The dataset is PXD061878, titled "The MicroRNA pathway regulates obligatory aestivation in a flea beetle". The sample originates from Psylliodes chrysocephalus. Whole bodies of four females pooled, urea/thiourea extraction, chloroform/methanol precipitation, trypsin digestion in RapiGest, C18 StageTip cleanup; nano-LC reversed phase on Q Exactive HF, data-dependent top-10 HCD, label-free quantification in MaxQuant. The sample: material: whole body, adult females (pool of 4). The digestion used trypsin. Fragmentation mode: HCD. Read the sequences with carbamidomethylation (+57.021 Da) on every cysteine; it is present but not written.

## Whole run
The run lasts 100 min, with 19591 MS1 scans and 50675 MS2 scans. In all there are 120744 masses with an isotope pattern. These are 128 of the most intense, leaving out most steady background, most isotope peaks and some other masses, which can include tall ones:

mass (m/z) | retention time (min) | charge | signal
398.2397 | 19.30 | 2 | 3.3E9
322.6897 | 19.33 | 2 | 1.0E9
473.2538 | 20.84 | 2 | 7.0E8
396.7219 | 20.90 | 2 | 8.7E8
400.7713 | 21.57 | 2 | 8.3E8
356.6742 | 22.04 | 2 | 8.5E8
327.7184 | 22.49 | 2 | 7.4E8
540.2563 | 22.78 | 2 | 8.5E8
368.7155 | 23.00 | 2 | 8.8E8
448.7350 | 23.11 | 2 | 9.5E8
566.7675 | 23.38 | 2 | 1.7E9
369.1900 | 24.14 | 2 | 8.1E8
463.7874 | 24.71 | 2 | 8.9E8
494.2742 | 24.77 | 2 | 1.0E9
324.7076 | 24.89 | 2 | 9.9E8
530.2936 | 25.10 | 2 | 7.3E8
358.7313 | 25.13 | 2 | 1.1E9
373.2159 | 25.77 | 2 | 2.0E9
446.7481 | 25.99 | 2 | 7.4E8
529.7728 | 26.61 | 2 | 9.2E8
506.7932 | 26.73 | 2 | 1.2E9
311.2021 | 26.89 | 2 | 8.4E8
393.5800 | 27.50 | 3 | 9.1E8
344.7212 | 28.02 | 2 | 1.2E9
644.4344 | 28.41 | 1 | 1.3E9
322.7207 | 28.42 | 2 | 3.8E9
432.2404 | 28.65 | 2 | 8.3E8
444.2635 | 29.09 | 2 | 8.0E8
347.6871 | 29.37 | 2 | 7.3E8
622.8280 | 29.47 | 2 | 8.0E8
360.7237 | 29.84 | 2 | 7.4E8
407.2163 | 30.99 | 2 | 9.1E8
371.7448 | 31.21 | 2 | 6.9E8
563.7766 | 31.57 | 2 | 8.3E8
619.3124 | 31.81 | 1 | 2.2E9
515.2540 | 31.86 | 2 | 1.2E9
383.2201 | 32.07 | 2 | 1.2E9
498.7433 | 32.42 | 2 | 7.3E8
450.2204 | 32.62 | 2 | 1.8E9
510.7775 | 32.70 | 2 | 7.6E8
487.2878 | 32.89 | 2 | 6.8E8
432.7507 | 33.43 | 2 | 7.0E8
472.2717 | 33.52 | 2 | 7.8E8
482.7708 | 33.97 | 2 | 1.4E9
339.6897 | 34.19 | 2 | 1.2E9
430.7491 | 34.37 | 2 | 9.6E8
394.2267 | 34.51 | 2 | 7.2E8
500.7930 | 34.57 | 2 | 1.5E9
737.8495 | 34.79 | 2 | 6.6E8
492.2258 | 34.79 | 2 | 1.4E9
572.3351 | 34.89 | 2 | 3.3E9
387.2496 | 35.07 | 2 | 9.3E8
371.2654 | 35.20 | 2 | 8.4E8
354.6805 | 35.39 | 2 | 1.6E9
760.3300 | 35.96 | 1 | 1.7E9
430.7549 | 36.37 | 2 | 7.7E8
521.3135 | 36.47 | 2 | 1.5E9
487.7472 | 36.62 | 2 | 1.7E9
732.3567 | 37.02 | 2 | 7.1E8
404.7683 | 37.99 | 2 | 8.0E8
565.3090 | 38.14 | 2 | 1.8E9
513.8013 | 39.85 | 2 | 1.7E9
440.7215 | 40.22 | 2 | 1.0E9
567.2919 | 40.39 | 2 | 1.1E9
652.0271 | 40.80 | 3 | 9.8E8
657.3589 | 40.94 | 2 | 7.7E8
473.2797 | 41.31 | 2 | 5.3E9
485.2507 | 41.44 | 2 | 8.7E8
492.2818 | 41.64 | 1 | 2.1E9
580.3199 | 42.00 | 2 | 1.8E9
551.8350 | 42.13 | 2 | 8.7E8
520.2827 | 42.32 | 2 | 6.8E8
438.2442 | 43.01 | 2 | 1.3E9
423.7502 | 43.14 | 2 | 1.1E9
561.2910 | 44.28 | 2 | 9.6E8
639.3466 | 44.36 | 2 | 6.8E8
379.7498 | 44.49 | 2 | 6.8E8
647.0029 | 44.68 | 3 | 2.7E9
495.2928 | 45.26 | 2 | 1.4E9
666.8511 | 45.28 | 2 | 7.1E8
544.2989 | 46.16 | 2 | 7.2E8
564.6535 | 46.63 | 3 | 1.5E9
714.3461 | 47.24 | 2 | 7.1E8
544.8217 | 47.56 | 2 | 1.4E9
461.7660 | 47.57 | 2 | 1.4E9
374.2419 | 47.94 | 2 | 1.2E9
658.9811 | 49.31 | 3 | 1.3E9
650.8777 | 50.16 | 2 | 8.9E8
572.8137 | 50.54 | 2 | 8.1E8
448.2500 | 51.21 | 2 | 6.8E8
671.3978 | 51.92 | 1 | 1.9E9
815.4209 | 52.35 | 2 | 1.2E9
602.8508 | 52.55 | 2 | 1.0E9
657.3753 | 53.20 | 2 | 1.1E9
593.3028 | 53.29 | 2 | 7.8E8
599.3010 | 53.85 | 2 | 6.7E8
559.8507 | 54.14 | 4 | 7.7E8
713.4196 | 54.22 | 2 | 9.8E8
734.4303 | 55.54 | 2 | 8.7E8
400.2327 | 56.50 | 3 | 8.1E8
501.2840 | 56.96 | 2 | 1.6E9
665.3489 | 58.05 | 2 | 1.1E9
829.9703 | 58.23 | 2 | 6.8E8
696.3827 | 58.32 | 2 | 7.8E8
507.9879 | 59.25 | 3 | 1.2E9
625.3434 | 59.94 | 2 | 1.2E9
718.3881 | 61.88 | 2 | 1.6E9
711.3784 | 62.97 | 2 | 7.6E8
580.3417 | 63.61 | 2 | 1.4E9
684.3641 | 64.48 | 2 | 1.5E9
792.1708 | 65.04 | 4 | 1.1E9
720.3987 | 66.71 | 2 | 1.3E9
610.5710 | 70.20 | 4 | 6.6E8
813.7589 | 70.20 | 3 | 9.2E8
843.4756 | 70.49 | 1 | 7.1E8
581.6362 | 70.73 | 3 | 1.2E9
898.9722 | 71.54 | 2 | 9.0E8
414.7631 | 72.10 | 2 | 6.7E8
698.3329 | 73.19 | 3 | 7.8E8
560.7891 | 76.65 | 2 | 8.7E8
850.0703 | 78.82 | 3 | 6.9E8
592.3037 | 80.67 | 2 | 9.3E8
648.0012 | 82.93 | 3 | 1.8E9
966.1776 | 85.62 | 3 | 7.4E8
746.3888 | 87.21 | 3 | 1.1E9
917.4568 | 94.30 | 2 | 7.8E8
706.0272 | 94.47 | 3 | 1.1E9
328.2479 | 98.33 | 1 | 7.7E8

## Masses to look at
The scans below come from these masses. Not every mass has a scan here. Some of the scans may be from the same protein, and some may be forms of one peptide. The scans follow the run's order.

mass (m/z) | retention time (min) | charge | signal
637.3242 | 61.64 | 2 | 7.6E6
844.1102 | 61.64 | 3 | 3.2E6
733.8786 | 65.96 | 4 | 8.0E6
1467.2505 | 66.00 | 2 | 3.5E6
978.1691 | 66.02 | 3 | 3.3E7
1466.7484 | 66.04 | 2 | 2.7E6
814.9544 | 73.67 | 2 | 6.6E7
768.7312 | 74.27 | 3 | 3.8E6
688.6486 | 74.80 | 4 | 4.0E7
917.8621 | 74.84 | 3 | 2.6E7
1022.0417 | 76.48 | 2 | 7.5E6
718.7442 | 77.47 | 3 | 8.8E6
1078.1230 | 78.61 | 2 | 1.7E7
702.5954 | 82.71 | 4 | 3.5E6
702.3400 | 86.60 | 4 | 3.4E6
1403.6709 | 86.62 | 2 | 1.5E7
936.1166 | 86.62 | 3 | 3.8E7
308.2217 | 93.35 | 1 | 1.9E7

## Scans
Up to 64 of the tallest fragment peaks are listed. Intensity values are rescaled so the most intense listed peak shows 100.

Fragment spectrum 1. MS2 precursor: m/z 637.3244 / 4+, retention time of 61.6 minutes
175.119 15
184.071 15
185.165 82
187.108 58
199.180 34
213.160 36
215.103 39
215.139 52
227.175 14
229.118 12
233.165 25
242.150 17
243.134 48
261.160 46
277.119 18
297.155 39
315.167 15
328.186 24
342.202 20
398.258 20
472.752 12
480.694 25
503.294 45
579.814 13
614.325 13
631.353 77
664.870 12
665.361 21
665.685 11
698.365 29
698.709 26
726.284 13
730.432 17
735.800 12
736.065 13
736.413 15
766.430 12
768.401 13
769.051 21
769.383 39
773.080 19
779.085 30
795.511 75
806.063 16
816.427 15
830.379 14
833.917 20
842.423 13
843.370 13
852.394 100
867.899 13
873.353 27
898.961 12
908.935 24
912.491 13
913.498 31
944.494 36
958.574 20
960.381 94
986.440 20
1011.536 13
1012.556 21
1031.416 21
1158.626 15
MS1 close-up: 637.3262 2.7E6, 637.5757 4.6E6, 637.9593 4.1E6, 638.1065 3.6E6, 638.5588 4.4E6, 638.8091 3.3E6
Plausible peptides:
#1 LQVEHTVTEEITGIDLVQSQIR plus a calcium ion in place of two protons (+37.947 Da), site not determined, 0.40
Protein: Pyruvate carboxylase (PSYICH_LOCUS11609, A0A9P0CYZ9), if the peptide is right
Peak labels:
- 175.119: y1
- 242.150: b2
- 503.294: y4
- 614.325: y5-NH3
- 631.353: y5
- 736.413: y13++
- 769.051: y20+++
- 769.383: y20+++ iso1
- 852.394: b15++
- 908.935: b16++

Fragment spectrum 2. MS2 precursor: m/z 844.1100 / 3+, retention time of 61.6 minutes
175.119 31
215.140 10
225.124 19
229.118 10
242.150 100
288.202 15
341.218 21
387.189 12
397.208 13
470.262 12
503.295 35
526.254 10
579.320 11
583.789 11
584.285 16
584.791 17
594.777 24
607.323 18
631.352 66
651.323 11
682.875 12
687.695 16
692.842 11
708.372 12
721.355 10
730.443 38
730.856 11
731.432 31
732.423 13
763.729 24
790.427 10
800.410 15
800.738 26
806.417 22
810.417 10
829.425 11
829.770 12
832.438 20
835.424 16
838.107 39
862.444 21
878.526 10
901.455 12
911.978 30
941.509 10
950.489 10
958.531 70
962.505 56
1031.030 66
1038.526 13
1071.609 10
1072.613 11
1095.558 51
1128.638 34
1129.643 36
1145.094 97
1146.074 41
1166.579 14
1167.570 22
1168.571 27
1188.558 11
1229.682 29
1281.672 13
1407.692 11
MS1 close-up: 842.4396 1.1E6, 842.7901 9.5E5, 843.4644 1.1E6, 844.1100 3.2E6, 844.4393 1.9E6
Plausible peptides:
#1 LQVEHTVTEEITGIDLVQSQIR, carrying a sodium ion in place of a proton (+21.982 Da) at an undetermined site, 0.90
Protein: Pyruvate carboxylase (PSYICH_LOCUS11609, A0A9P0CYZ9)
Peak labels:
- 175.119: y1
- 215.140: int(IT)
- 225.124: b2-NH3
- 229.118: int(VE)
- 242.150: b2
- 288.202: y2
- 341.218: b3
- 387.189: int(TGID)
- 470.262: b4
- 503.295: y4
- 594.777: b10++
- 607.323: b5
- 631.352: y5
- 651.323: b11++
- 692.842: b12-H2O++
- 708.372: b6
- 721.355: b13-H2O++
- 763.729: y20+++
- 806.417: y21+++
- 838.107: parent-H2O+++
- 862.444: y15++
- 911.978: y16++
- 941.509: y8-NH3
- 950.489: b17++
- 958.531: y8
- 962.505: y17++
- 1031.030: y18++
- 1071.609: y9
- 1072.613: y9 iso1
- 1095.558: y19++
- 1128.638: y10
- 1129.643: y10 iso1
- 1145.094: y20++
- 1188.558: b10
- 1229.682: y11

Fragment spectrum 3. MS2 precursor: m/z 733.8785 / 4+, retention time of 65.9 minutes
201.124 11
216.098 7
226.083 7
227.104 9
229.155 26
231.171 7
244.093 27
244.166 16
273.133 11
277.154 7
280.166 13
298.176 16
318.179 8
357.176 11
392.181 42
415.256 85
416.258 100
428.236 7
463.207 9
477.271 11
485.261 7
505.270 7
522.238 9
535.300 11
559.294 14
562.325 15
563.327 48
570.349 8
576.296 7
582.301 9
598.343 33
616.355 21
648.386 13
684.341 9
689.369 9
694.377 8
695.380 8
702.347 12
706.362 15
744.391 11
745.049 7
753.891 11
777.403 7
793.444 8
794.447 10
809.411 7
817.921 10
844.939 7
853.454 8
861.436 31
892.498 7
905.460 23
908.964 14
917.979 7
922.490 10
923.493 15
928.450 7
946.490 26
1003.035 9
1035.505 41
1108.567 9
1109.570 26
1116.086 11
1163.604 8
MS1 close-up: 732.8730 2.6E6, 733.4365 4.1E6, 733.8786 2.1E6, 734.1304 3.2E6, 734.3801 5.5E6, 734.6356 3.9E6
Plausible peptides:
#1 VAEGMTLPELGISQETIKPSGFAIQCR, 0.99
Protein: Pyruvate carboxylase (PSYICH_LOCUS11609, A0A9P0CYZ9)
Peak labels:
- 357.176: b4
- 463.207: y3
- 576.296: y4
- 582.301: y10++
- 684.341: b7-H2O
- 689.369: y12++
- 702.347: b7
- 744.391: y20+++
- 753.891: y13++
- 809.411: y14-NH3++
- 817.921: y14++
- 861.436: y15++
- 908.964: y16-H2O++
- 917.979: y16++
- 928.450: b9
- 946.490: y17++
- 1003.035: y18++
- 1035.505: y9
- 1116.086: y20++
- 1163.604: y10

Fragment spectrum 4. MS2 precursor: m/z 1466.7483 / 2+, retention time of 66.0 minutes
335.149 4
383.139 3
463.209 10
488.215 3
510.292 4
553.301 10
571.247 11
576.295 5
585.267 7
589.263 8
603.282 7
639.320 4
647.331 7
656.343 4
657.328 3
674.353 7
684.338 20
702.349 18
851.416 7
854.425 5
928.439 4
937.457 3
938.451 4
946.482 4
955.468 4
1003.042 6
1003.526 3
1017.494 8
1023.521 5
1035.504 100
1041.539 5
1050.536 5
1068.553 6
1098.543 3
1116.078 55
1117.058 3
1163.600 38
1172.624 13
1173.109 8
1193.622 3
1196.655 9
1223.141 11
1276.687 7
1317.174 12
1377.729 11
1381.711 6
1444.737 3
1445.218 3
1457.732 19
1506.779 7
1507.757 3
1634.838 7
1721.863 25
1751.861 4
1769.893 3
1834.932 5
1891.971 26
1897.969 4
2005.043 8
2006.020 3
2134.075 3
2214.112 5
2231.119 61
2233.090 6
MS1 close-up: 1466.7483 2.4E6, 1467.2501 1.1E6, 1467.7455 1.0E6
The same neutral mass as scan 3, at another charge and at about the same time. Shared peaks include scan 3's b9, y3, y4, y9, y10, y17++, y18++ and y20++.
Plausible peptides:
#1 VAEGMTLPELGISQETIKPSGFAIQCR, 0.99
Protein: Pyruvate carboxylase (PSYICH_LOCUS11609, A0A9P0CYZ9)
Peak labels:
- 335.149: y2
- 463.209: y3
- 488.215: b5
- 510.292: int(PELGI)
- 571.247: b6-H2O
- 576.295: y4
- 589.263: b6
- 647.331: y5
- 674.353: a7
- 684.338: b7-H2O
- 702.349: b7
- 851.416: y7
- 928.439: b9
- 938.451: y8
- 946.482: y17++
- 1003.042: y18++
- 1017.494: y9-H2O
- 1023.521: b10-H2O
- 1035.504: y9
- 1041.539: b10
- 1098.543: b11
- 1116.078: y20++
- 1163.600: y10
- 1172.624: y21++
- 1193.622: b12-H2O
- 1223.141: y22++
- 1276.687: y11
- 1317.174: y24++
- 1377.729: y12
- 1381.711: y25++
- 1457.732: parent-H2O++
- 1506.779: y13
- 1634.838: y14
- 1721.863: y15
- 1751.861: b17-H2O
- 1769.893: b17
- 1834.932: y16
- 1891.971: y17
- 1897.969: b18
- 2005.043: y18
- 2134.075: y19
- 2214.112: y20-NH3
- 2231.119: y20

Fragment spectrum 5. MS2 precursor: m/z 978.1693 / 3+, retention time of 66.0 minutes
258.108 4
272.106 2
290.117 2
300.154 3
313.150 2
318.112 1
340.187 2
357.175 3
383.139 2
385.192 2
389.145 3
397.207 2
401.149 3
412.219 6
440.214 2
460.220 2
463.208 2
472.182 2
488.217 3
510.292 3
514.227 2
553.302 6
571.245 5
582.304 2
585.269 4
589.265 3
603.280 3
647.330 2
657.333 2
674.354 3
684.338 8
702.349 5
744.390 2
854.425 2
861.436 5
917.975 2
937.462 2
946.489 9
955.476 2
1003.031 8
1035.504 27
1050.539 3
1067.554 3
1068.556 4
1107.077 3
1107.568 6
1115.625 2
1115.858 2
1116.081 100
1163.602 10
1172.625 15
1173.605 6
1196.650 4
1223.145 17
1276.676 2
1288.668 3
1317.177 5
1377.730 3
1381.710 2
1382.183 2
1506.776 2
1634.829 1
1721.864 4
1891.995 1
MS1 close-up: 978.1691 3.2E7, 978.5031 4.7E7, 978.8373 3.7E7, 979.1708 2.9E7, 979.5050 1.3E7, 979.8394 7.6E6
The same neutral mass as scan 3, in a different charge state and at about the same time. The peaks in common include that scan's y9, y10, y10++, y15++, y16++, y17++, y18++ and y20++.
Plausible peptides:
#1 VAEGMTLPELGISQETIKPSGFAIQCR, 0.99
Protein: Pyruvate carboxylase (PSYICH_LOCUS11609, A0A9P0CYZ9)
Peak labels:
- 258.108: int(QE)
- 272.106: int(GMT-H2O)
- 290.117: int(GMT)
- 300.154: b3
- 318.112: int(EGM)
- 340.187: int(LPE)
- 357.175: b4
- 397.207: int(PELG)
- 460.220: a5
- 463.208: y3
- 488.217: b5
- 510.292: int(PELGI)
- 582.304: y10++
- 589.265: b6
- 647.330: y5
- 674.354: a7
- 684.338: b7-H2O
- 702.349: b7
- 861.436: y15++
- 917.975: y16++
- 946.489: y17++
- 1003.031: y18++
- 1035.504: y9
- 1067.554: y19++
- 1107.077: y20-H2O++
- 1107.568: y20-NH3++
- 1116.081: y20++
- 1163.602: y10
- 1172.625: y21++
- 1223.145: y22++
- 1276.676: y11
- 1288.668: y23++
- 1317.177: y24++
- 1377.730: y12
- 1381.710: y25++
- 1506.776: y13
- 1634.829: y14
- 1721.864: y15

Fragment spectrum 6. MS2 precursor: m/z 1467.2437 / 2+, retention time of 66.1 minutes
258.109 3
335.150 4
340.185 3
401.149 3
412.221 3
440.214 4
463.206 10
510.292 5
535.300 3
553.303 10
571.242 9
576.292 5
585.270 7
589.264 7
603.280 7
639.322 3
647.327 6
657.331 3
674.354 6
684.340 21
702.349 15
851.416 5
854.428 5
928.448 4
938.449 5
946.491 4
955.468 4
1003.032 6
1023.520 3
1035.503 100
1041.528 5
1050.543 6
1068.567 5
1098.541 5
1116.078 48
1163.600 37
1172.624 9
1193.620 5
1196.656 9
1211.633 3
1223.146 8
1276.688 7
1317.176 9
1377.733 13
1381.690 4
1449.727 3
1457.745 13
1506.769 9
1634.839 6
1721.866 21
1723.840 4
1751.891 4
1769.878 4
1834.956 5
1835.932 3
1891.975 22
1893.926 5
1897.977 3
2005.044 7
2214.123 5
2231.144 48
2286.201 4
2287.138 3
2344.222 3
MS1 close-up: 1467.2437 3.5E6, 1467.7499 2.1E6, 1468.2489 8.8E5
Plausible peptides:
#1 VAEGMTLPELGISQETIKPSGFAIQCR picked at isotope +1, 0.99
Protein: Pyruvate carboxylase (PSYICH_LOCUS11609, A0A9P0CYZ9)
Peak labels:
- 258.109: int(QE)
- 335.150: y2
- 340.185: int(LPE)
- 463.206: y3
- 510.292: int(PELGI)
- 576.292: y4
- 589.264: b6
- 647.327: y5
- 674.354: a7
- 684.340: b7-H2O
- 702.349: b7
- 851.416: y7
- 928.448: b9
- 938.449: y8
- 946.491: y17++
- 1003.032: y18++
- 1023.520: b10-H2O
- 1035.503: y9
- 1041.528: b10
- 1098.541: b11
- 1116.078: y20++
- 1163.600: y10
- 1172.624: y21++
- 1193.620: b12-H2O
- 1211.633: b12
- 1223.146: y22++
- 1276.688: y11
- 1317.176: y24++
- 1377.733: y12
- 1381.690: y25++
- 1457.745: parent-H2O++
- 1506.769: y13
- 1634.839: y14
- 1721.866: y15
- 1751.891: b17-H2O
- 1769.878: b17
- 1834.956: y16
- 1891.975: y17
- 1897.977: b18
- 2005.044: y18
- 2214.123: y20-NH3
- 2231.144: y20
- 2286.201: b22
- 2344.222: y21

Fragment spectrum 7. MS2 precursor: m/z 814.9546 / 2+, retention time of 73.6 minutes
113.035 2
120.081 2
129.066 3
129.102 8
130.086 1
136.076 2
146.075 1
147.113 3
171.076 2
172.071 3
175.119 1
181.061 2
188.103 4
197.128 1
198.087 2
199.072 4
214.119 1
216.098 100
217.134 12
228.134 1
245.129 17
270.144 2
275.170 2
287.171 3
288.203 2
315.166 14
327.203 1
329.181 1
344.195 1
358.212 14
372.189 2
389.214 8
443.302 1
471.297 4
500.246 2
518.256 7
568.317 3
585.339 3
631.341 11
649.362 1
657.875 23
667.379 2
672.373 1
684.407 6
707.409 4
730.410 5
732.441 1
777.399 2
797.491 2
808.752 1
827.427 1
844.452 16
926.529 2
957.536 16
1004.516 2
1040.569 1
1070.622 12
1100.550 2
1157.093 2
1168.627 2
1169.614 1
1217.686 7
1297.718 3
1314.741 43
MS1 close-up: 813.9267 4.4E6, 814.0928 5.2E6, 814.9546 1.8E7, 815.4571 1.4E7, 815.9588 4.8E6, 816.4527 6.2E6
Plausible peptides:
#1 TNVPFLLNVLENQK, 0.99
Protein: Pyruvate carboxylase (PSYICH_LOCUS11609, A0A9P0CYZ9)
Peak labels:
- 120.081: immonium F
- 129.102: y1-H2O
- 130.086: y1-NH3
- 147.113: y1
- 188.103: a2
- 197.128: int(VP)
- 198.087: b2-H2O
- 199.072: b2-NH3
- 214.119: int(NV)
- 216.098: b2
- 217.134: int(PF-CO)
- 228.134: int(LN)
- 245.129: int(PF)
- 275.170: y2
- 287.171: a3
- 315.166: b3
- 327.203: int(LNV)
- 344.195: int(VPF)
- 358.212: int(PFL)
- 372.189: y3-NH3
- 389.214: y3
- 471.297: int(PFLL)
- 500.246: y4-H2O
- 518.256: y4
- 585.339: int(PFLLN)
- 631.341: y5
- 649.362: y11-NH3++
- 657.875: y11++
- 672.373: b6
- 684.407: int(PFLLNV)
- 707.409: y12++
- 730.410: y6
- 827.427: y7-NH3
- 844.452: y7
- 957.536: y8
- 1070.622: y9
- 1217.686: y10
- 1297.718: y11-NH3
- 1314.741: y11

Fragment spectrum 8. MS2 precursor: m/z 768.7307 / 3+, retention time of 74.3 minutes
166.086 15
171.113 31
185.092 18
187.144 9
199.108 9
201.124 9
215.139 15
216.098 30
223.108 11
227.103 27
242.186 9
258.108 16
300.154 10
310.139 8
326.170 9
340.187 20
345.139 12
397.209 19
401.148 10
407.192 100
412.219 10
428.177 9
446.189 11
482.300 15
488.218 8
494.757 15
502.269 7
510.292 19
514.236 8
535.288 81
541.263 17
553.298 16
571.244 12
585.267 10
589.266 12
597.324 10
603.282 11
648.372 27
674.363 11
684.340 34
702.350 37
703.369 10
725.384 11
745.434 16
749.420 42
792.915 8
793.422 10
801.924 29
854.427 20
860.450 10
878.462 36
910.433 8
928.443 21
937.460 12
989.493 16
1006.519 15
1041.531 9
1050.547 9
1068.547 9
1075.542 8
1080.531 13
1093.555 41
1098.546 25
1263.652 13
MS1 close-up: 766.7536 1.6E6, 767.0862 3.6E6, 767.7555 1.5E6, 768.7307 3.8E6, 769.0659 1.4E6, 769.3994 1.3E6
Relative to scan 4, the neutral mass is about 628.31 Da lighter. Recurring here: that scan's b5, b6, b7, b9, b10 and b11. Moved by the same mass: that scan's y7 to 223.108 (y2 here), y8 to 310.139 (y3 here), y9 to 407.192 (y4 here), y10 to 535.288 (y5 here), y11 to 648.372 (y6 here).
Plausible peptides:
#1 VAEGMTLPELGISQETIKPSGF, 0.99
Protein: Pyruvate carboxylase (PSYICH_LOCUS11609, A0A9P0CYZ9)
Peak labels:
- 166.086: y1
- 171.113: b2
- 185.092: int(PS)
- 187.144: int(TL-CO)
- 199.108: int(PE-CO)
- 201.124: int(IS)
- 215.139: int(TL)
- 216.098: int(SQ)
- 223.108: y2
- 227.103: int(PE)
- 242.186: int(IK)
- 258.108: int(QE)
- 300.154: b3
- 310.139: y3
- 340.187: int(LPE)
- 345.139: int(SQE)
- 397.209: int(PELG)
- 407.192: y4
- 446.189: int(SQET)
- 488.218: b5
- 494.757: y9-H2O++
- 510.292: int(PELGI)
- 535.288: y5
- 589.266: b6
- 597.324: int(PELGIS)
- 648.372: y6
- 684.340: b7-H2O
- 702.350: b7
- 749.420: y7
- 792.915: y15-H2O++
- 793.422: y15-H2O++ iso1
- 801.924: y15++
- 860.450: y8-H2O
- 878.462: y8
- 910.433: b9-H2O
- 928.443: b9
- 989.493: y9-NH3
- 1006.519: y9
- 1041.531: b10
- 1075.542: y10-H2O
- 1080.531: b11-H2O
- 1093.555: y10
- 1098.546: b11
- 1263.652: y12

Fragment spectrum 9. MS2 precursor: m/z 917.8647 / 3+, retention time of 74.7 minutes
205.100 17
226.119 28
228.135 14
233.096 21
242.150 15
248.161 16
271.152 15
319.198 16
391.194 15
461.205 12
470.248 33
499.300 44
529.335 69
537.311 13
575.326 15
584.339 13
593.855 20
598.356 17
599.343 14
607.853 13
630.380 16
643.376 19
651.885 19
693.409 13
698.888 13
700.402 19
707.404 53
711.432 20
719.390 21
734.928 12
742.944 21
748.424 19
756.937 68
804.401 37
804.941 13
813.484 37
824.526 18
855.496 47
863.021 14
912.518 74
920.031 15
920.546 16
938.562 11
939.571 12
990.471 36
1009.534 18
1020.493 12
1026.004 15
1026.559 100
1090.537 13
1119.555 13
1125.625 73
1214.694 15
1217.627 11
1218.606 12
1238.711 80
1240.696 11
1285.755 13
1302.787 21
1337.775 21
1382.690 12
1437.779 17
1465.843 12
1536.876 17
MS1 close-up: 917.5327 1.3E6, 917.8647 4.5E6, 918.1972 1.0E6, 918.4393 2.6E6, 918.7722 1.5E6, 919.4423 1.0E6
Plausible peptides:
#1 NRAQKLLNYLAQVLVNGPQTPLATK picked at isotope +1, 0.99
Protein: Pyruvate carboxylase (PSYICH_LOCUS11609, A0A9P0CYZ9)
Peak labels:
- 226.119: int(PQ)
- 228.135: int(LN)
- 248.161: y2
- 271.152: b2
- 319.198: y3
- 470.248: b4
- 529.335: y5
- 599.343: b10-NH3++
- 607.853: b10++
- 630.380: y6
- 643.376: b11++
- 693.409: b6-H2O
- 698.888: b12-NH3++
- 707.404: b12++
- 711.432: b6
- 748.424: b13-NH3++
- 756.937: b13++
- 813.484: b14++
- 855.496: y8
- 863.021: b15++
- 912.518: y9
- 920.031: b16++
- 920.546: b8-H2O
- 938.562: b8
- 939.571: b8 iso1
- 1009.534: y10-NH3
- 1026.559: y10
- 1125.625: y11
- 1214.694: b10
- 1238.711: y12
- 1285.755: b11
- 1337.775: y13
- 1465.843: y14
- 1536.876: y15

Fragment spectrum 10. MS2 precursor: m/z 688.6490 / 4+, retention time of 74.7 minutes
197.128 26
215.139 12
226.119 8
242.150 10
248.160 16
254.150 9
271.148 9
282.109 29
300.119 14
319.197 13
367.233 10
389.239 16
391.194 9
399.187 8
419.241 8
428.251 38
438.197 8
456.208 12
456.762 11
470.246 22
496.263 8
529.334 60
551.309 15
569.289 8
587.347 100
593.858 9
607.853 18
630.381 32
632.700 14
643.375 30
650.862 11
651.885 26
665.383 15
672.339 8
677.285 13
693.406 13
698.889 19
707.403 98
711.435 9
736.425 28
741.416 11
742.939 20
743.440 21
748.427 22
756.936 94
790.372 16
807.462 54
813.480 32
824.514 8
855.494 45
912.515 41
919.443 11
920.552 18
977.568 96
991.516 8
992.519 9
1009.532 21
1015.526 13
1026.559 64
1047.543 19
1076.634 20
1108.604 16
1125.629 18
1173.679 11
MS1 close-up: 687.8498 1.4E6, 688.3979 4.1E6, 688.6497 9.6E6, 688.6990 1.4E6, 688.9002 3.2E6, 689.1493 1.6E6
Plausible peptides:
#1 NRAQKLLNYLAQVLVNGPQTPLATK picked at isotope +1, 0.99
Protein: Pyruvate carboxylase (PSYICH_LOCUS11609, A0A9P0CYZ9)
Peak labels:
- 226.119: int(PQ)
- 248.160: y2
- 271.148: b2
- 319.197: y3
- 419.241: y8-H2O++
- 428.251: y8++
- 456.762: y9++
- 470.246: b4
- 529.334: y5
- 551.309: b9++
- 607.853: b10++
- 630.381: y6
- 632.700: b17+++
- 643.375: b11++
- 698.889: b12-NH3++
- 707.403: b12++
- 711.435: b6
- 741.416: b20+++
- 748.427: b13-NH3++
- 756.936: b13++
- 813.480: b14++
- 824.514: b7
- 855.494: y8
- 912.515: y9
- 920.552: b8-H2O
- 1009.532: y10-NH3
- 1026.559: y10
- 1108.604: y11-NH3
- 1125.629: y11

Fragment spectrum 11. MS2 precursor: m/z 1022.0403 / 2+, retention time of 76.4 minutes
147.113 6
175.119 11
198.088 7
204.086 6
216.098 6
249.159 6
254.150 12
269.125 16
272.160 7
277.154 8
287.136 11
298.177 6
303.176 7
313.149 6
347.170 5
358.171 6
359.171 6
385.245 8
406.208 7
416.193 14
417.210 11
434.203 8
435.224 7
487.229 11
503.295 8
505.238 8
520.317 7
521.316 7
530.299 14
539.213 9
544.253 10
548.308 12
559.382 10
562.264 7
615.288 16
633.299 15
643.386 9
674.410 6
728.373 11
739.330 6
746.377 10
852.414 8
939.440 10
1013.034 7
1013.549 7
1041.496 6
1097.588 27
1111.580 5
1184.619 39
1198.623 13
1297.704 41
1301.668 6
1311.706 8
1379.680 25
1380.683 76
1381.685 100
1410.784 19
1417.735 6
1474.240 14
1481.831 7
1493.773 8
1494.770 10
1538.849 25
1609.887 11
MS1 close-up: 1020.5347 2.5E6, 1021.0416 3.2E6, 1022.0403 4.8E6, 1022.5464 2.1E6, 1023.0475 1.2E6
Plausible peptides:
#1 GASAFAGAIISPYYDSLLVK, 0.99
Protein: Pyruvate carboxylase (PSYICH_LOCUS11609, A0A9P0CYZ9)
Peak labels:
- 147.113: y1
- 198.088: b3-H2O
- 216.098: b3
- 269.125: b4-H2O
- 287.136: b4
- 298.177: int(ISP)
- 347.170: int(AFAG)
- 385.245: int(AIIS)
- 406.208: a5
- 416.193: b5-H2O
- 434.203: b5
- 487.229: b6-H2O
- 505.238: b6
- 539.213: int(PYYD)
- 544.253: b7-H2O
- 559.382: y5
- 562.264: b7
- 615.288: b8-H2O
- 633.299: b8
- 674.410: y6
- 728.373: b9-H2O
- 739.330: int(PYYDSL)
- 746.377: b9
- 1013.034: parent-H2O++
- 1097.588: y9
- 1184.619: y10
- 1297.704: y11
- 1410.784: y12
- 1481.831: y13
- 1538.849: y14
- 1609.887: y15

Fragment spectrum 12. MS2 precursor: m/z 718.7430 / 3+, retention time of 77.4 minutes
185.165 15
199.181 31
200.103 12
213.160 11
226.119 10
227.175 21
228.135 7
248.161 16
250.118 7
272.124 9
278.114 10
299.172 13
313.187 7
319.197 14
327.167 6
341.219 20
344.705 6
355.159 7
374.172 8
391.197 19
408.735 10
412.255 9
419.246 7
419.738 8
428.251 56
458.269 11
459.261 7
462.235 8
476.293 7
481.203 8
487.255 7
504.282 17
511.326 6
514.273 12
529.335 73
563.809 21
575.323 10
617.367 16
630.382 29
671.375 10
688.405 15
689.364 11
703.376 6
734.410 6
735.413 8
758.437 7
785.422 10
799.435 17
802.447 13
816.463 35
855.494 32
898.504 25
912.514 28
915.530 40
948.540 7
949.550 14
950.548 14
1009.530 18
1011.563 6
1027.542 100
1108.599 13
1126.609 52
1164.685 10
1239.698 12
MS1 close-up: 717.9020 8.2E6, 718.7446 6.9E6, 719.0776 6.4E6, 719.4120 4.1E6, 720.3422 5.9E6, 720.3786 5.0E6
Plausible peptides:
#1 LLNYLAQVLVN(deam)GPQTPLATK, 0.99
Protein: Pyruvate carboxylase (PSYICH_LOCUS11609, A0A9P0CYZ9)
Peak labels:
- 185.165: int(VL-CO)
- 199.181: a2
- 200.103: int(AQ)
- 213.160: int(VL)
- 226.119: int(PQ)
- 227.175: b2
- 228.135: int(LN)
- 248.161: y2
- 250.118: int(NY-CO)
- 272.124: int(VN(deam)G)
- 278.114: int(NY)
- 299.172: int(AQV)
- 313.187: int(LAQ)
- 319.197: y3
- 327.167: int(PQT)
- 341.219: b3
- 391.197: int(LNY)
- 412.255: int(LAQV)
- 419.246: y8-H2O++
- 419.738: y8-NH3++
- 428.251: y8++
- 462.235: int(NYLA)
- 487.255: b4-NH3
- 504.282: b4
- 511.326: y5-H2O
- 514.273: y10++
- 529.335: y5
- 563.809: y11++
- 617.367: b5
- 630.382: y6
- 671.375: b6-NH3
- 688.405: b6
- 758.437: y7
- 799.435: b7-NH3
- 816.463: b7
- 855.494: y8
- 898.504: b8-NH3
- 912.514: y9
- 915.530: b8
- 1009.530: y10-H2O
- 1027.542: y10
- 1108.599: y11-H2O
- 1126.609: y11
- 1239.698: y12

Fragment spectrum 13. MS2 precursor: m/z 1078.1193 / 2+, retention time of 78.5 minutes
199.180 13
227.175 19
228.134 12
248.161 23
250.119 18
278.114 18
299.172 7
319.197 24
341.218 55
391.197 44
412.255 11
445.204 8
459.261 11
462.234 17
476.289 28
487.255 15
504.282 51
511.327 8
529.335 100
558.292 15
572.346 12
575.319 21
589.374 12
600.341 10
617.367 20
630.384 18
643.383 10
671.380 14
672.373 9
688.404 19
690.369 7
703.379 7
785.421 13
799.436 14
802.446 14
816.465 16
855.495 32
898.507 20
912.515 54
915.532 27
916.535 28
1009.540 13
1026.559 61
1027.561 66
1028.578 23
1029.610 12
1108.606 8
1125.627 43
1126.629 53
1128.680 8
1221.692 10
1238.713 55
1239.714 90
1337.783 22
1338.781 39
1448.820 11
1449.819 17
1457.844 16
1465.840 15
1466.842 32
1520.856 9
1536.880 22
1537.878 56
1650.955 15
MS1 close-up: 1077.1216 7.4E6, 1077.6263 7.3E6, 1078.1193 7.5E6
Plausible peptides:
#1 LLNYLAQVLVNGPQTPLATK picked at isotope +2, 0.98
Protein: Pyruvate carboxylase (PSYICH_LOCUS11609, A0A9P0CYZ9)
Peak labels:
- 199.180: a2
- 227.175: b2
- 228.134: int(LN)
- 248.161: y2
- 250.119: int(NY-CO)
- 278.114: int(NY)
- 299.172: int(AQV)
- 319.197: y3
- 341.218: b3
- 391.197: int(LNY)
- 412.255: int(LAQV)
- 462.234: int(NYLA)
- 476.289: a4
- 487.255: b4-NH3
- 504.282: b4
- 511.327: y5-H2O
- 529.335: y5
- 589.374: a5
- 600.341: b5-NH3
- 617.367: b5
- 630.384: y6
- 671.380: b6-NH3
- 688.404: b6
- 799.436: b7-NH3
- 816.465: b7
- 855.495: y8
- 898.507: b8-NH3
- 912.515: y9
- 915.532: b8
- 916.535: b8 iso1
- 1009.540: y10-NH3
- 1026.559: y10
- 1027.561: y10 iso1
- 1108.606: y11-NH3
- 1125.627: y11
- 1126.629: y11 iso1
- 1221.692: y12-NH3
- 1238.713: y12
- 1239.714: y12 iso1
- 1337.783: y13
- 1338.781: y13 iso1
- 1448.820: y14-NH3
- 1449.819: y14-NH3 iso1
- 1465.840: y14
- 1466.842: y14 iso1
- 1536.880: y15
- 1537.878: y15 iso1

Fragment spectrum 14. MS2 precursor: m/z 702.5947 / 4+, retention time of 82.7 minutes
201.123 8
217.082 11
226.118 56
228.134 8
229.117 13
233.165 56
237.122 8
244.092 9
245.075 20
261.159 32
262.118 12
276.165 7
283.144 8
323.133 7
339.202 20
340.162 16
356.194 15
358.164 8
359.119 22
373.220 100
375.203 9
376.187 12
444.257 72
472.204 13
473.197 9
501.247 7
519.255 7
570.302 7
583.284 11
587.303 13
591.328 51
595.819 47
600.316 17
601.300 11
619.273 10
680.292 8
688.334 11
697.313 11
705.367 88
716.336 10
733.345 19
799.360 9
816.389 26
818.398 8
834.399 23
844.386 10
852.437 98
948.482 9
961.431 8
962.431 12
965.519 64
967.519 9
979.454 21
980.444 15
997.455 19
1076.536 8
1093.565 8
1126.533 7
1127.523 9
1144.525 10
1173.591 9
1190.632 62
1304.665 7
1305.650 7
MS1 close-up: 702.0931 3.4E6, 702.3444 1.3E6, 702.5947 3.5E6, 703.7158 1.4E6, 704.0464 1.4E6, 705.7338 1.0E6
Plausible peptides:
#1 FLNGSVDTYFIDENPQLFNFAPTR picked at isotope +2, 0.95
Protein: Pyruvate carboxylase (PSYICH_LOCUS11609, A0A9P0CYZ9)
Peak labels:
- 201.123: int(ID-CO)
- 217.082: int(DT)
- 226.118: int(PQ)
- 228.134: int(LN)
- 229.117: int(ID)
- 233.165: a2
- 244.092: int(EN)
- 245.075: int(DE)
- 261.159: b2
- 262.118: int(FN)
- 276.165: y2
- 339.202: int(PQL)
- 340.162: int(NPQ)
- 356.194: y3-NH3
- 359.119: int(DEN)
- 373.220: y3
- 375.203: b3
- 376.187: int(FID)
- 444.257: y4
- 472.204: int(IDEN)
- 501.247: b5-H2O
- 519.255: b5
- 587.303: y10-NH3++
- 591.328: y5
- 595.819: y10++
- 600.316: b6-H2O
- 601.300: b6-NH3
- 688.334: y6-NH3
- 705.367: y6
- 733.345: b7
- 816.389: b8-H2O
- 834.399: b8
- 852.437: y7
- 948.482: y8-NH3
- 965.519: y8
- 979.454: b9-H2O
- 980.444: b9-NH3
- 997.455: b9
- 1093.565: y9
- 1126.533: b10-H2O
- 1144.525: b10
- 1173.591: y10-NH3
- 1190.632: y10
- 1304.665: y11

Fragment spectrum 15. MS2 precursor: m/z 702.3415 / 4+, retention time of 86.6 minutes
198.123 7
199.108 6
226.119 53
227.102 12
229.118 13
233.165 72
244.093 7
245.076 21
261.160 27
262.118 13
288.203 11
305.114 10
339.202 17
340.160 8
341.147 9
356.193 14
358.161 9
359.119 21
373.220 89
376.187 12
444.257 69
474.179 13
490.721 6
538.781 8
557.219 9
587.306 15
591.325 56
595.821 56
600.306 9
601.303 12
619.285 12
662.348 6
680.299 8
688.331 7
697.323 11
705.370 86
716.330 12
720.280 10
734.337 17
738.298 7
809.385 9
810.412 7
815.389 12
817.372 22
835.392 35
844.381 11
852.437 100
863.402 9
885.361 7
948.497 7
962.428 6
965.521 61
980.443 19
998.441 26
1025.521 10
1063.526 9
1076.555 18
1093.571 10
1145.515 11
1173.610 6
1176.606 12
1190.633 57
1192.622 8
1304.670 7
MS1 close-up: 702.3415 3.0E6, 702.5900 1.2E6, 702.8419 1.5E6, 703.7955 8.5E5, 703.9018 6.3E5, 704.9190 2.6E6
Plausible peptides:
#1 FLN(deam)GSVDTYFIDENPQLFNFAPTR, 0.98
Protein: Pyruvate carboxylase (PSYICH_LOCUS11609, A0A9P0CYZ9)
Peak labels:
- 198.123: int(PQ-CO)
- 199.108: int(PT)
- 226.119: int(PQ)
- 229.118: int(LN(deam))
- 233.165: a2
- 244.093: int(EN)
- 245.076: int(DE)
- 261.160: b2
- 262.118: int(FN)
- 339.202: int(PQL)
- 340.160: int(NPQ)
- 341.147: int(ENP)
- 356.193: y3-NH3
- 358.161: int(IDE)
- 359.119: int(DEN)
- 373.220: y3
- 376.187: b3
- 444.257: y4
- 538.781: y9-NH3++
- 587.306: y10-NH3++
- 591.325: y5
- 595.821: y10++
- 601.303: b6-H2O
- 705.370: y6
- 716.330: b7-H2O
- 734.337: b7
- 817.372: b8-H2O
- 852.437: y7
- 948.497: y8-NH3
- 965.521: y8
- 980.443: b9-H2O
- 998.441: b9
- 1076.555: y9-NH3
- 1093.571: y9
- 1145.515: b10
- 1173.610: y10-NH3
- 1190.633: y10
- 1304.670: y11

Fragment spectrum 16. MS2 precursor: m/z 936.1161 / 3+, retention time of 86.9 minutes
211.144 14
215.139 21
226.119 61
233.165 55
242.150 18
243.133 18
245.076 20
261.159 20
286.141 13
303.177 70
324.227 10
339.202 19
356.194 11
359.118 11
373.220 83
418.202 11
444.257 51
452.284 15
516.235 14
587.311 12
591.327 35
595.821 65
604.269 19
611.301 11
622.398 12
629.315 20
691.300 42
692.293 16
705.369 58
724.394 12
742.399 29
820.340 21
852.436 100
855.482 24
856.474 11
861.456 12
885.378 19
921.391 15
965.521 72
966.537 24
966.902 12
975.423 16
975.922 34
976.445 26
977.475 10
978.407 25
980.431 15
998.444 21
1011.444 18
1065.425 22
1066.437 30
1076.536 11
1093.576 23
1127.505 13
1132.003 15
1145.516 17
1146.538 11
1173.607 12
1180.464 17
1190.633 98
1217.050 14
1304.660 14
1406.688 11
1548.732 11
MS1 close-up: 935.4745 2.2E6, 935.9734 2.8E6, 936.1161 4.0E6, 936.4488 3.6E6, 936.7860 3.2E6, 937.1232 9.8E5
The same neutral mass as scan 15, in a different charge state and at about the same time. Shared peaks include scan 15's y4, y5, y6, y7, y8, y9, y10 and y10++.
Plausible peptides:
#1 FLN(deam)GSVDTYFIDENPQLFNFAPTR, 0.85
Protein: Pyruvate carboxylase (PSYICH_LOCUS11609, A0A9P0CYZ9)
Peak labels:
- 226.119: int(PQ)
- 233.165: a2
- 242.150: int(QL)
- 245.076: int(DE)
- 261.159: b2
- 286.141: int(LN(deam)G)
- 339.202: int(PQL)
- 356.194: y3-NH3
- 359.118: int(DEN)
- 373.220: y3
- 444.257: y4
- 587.311: y10-NH3++
- 591.327: y5
- 595.821: y10++
- 705.369: y6
- 852.436: y7
- 965.521: y8
- 977.475: y16-H2O++
- 980.431: b9-H2O
- 998.444: b9
- 1093.576: y9
- 1127.505: b10-H2O
- 1145.516: b10
- 1173.607: y10-NH3
- 1190.633: y10
- 1548.732: y13

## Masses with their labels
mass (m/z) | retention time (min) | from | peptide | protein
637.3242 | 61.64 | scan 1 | LQVEHTVTEEITGIDLVQSQIR plus a calcium ion in place of two protons (+37.947 Da), site not determined (only a guess) | Pyruvate carboxylase (A0A9P0CYZ9), if the peptide is right
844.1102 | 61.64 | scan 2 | LQVEHTVTEEITGIDLVQSQIR + a sodium ion in place of a proton (+21.982 Da) (site open) | Pyruvate carboxylase (A0A9P0CYZ9)
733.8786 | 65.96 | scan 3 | VAEGMTLPELGISQETIKPSGFAIQCR | Pyruvate carboxylase (A0A9P0CYZ9)
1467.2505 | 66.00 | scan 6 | VAEGMTLPELGISQETIKPSGFAIQCR picked at isotope +1 | Pyruvate carboxylase (A0A9P0CYZ9)
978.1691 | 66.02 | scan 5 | VAEGMTLPELGISQETIKPSGFAIQCR | Pyruvate carboxylase (A0A9P0CYZ9)
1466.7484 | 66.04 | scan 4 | VAEGMTLPELGISQETIKPSGFAIQCR | Pyruvate carboxylase (A0A9P0CYZ9)
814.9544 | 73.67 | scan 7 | TNVPFLLNVLENQK | Pyruvate carboxylase (A0A9P0CYZ9)
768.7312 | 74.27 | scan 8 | VAEGMTLPELGISQETIKPSGF | Pyruvate carboxylase (A0A9P0CYZ9)
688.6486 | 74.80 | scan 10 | NRAQKLLNYLAQVLVNGPQTPLATK picked at isotope +1 | Pyruvate carboxylase (A0A9P0CYZ9)
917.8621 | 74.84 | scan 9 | NRAQKLLNYLAQVLVNGPQTPLATK picked at isotope +1 | Pyruvate carboxylase (A0A9P0CYZ9)
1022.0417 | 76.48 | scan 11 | GASAFAGAIISPYYDSLLVK | Pyruvate carboxylase (A0A9P0CYZ9)
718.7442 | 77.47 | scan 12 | LLNYLAQVLVN(deam)GPQTPLATK | Pyruvate carboxylase (A0A9P0CYZ9)
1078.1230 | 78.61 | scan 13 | LLNYLAQVLVNGPQTPLATK picked at isotope +2 | Pyruvate carboxylase (A0A9P0CYZ9)
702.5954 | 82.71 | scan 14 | FLNGSVDTYFIDENPQLFNFAPTR picked at isotope +2 | Pyruvate carboxylase (A0A9P0CYZ9)
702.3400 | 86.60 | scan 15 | FLN(deam)GSVDTYFIDENPQLFNFAPTR | Pyruvate carboxylase (A0A9P0CYZ9)
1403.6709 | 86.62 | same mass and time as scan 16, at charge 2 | FLN(deam)GSVDTYFIDENPQLFNFAPTR | Pyruvate carboxylase (A0A9P0CYZ9)
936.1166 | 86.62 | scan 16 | FLN(deam)GSVDTYFIDENPQLFNFAPTR | Pyruvate carboxylase (A0A9P0CYZ9)
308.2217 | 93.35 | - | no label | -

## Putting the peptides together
- Scans 2, 3, 4, 5, 6, 7, 8, 9, 10, 11, 12, 13, 14, 15 and 16: 8 peptides of Pyruvate carboxylase (PSYICH_LOCUS11609, A0A9P0CYZ9). These scans cover residues 323-371, 403-422 and 451-513 of its 1184 residues. Scan 1 may belong here too.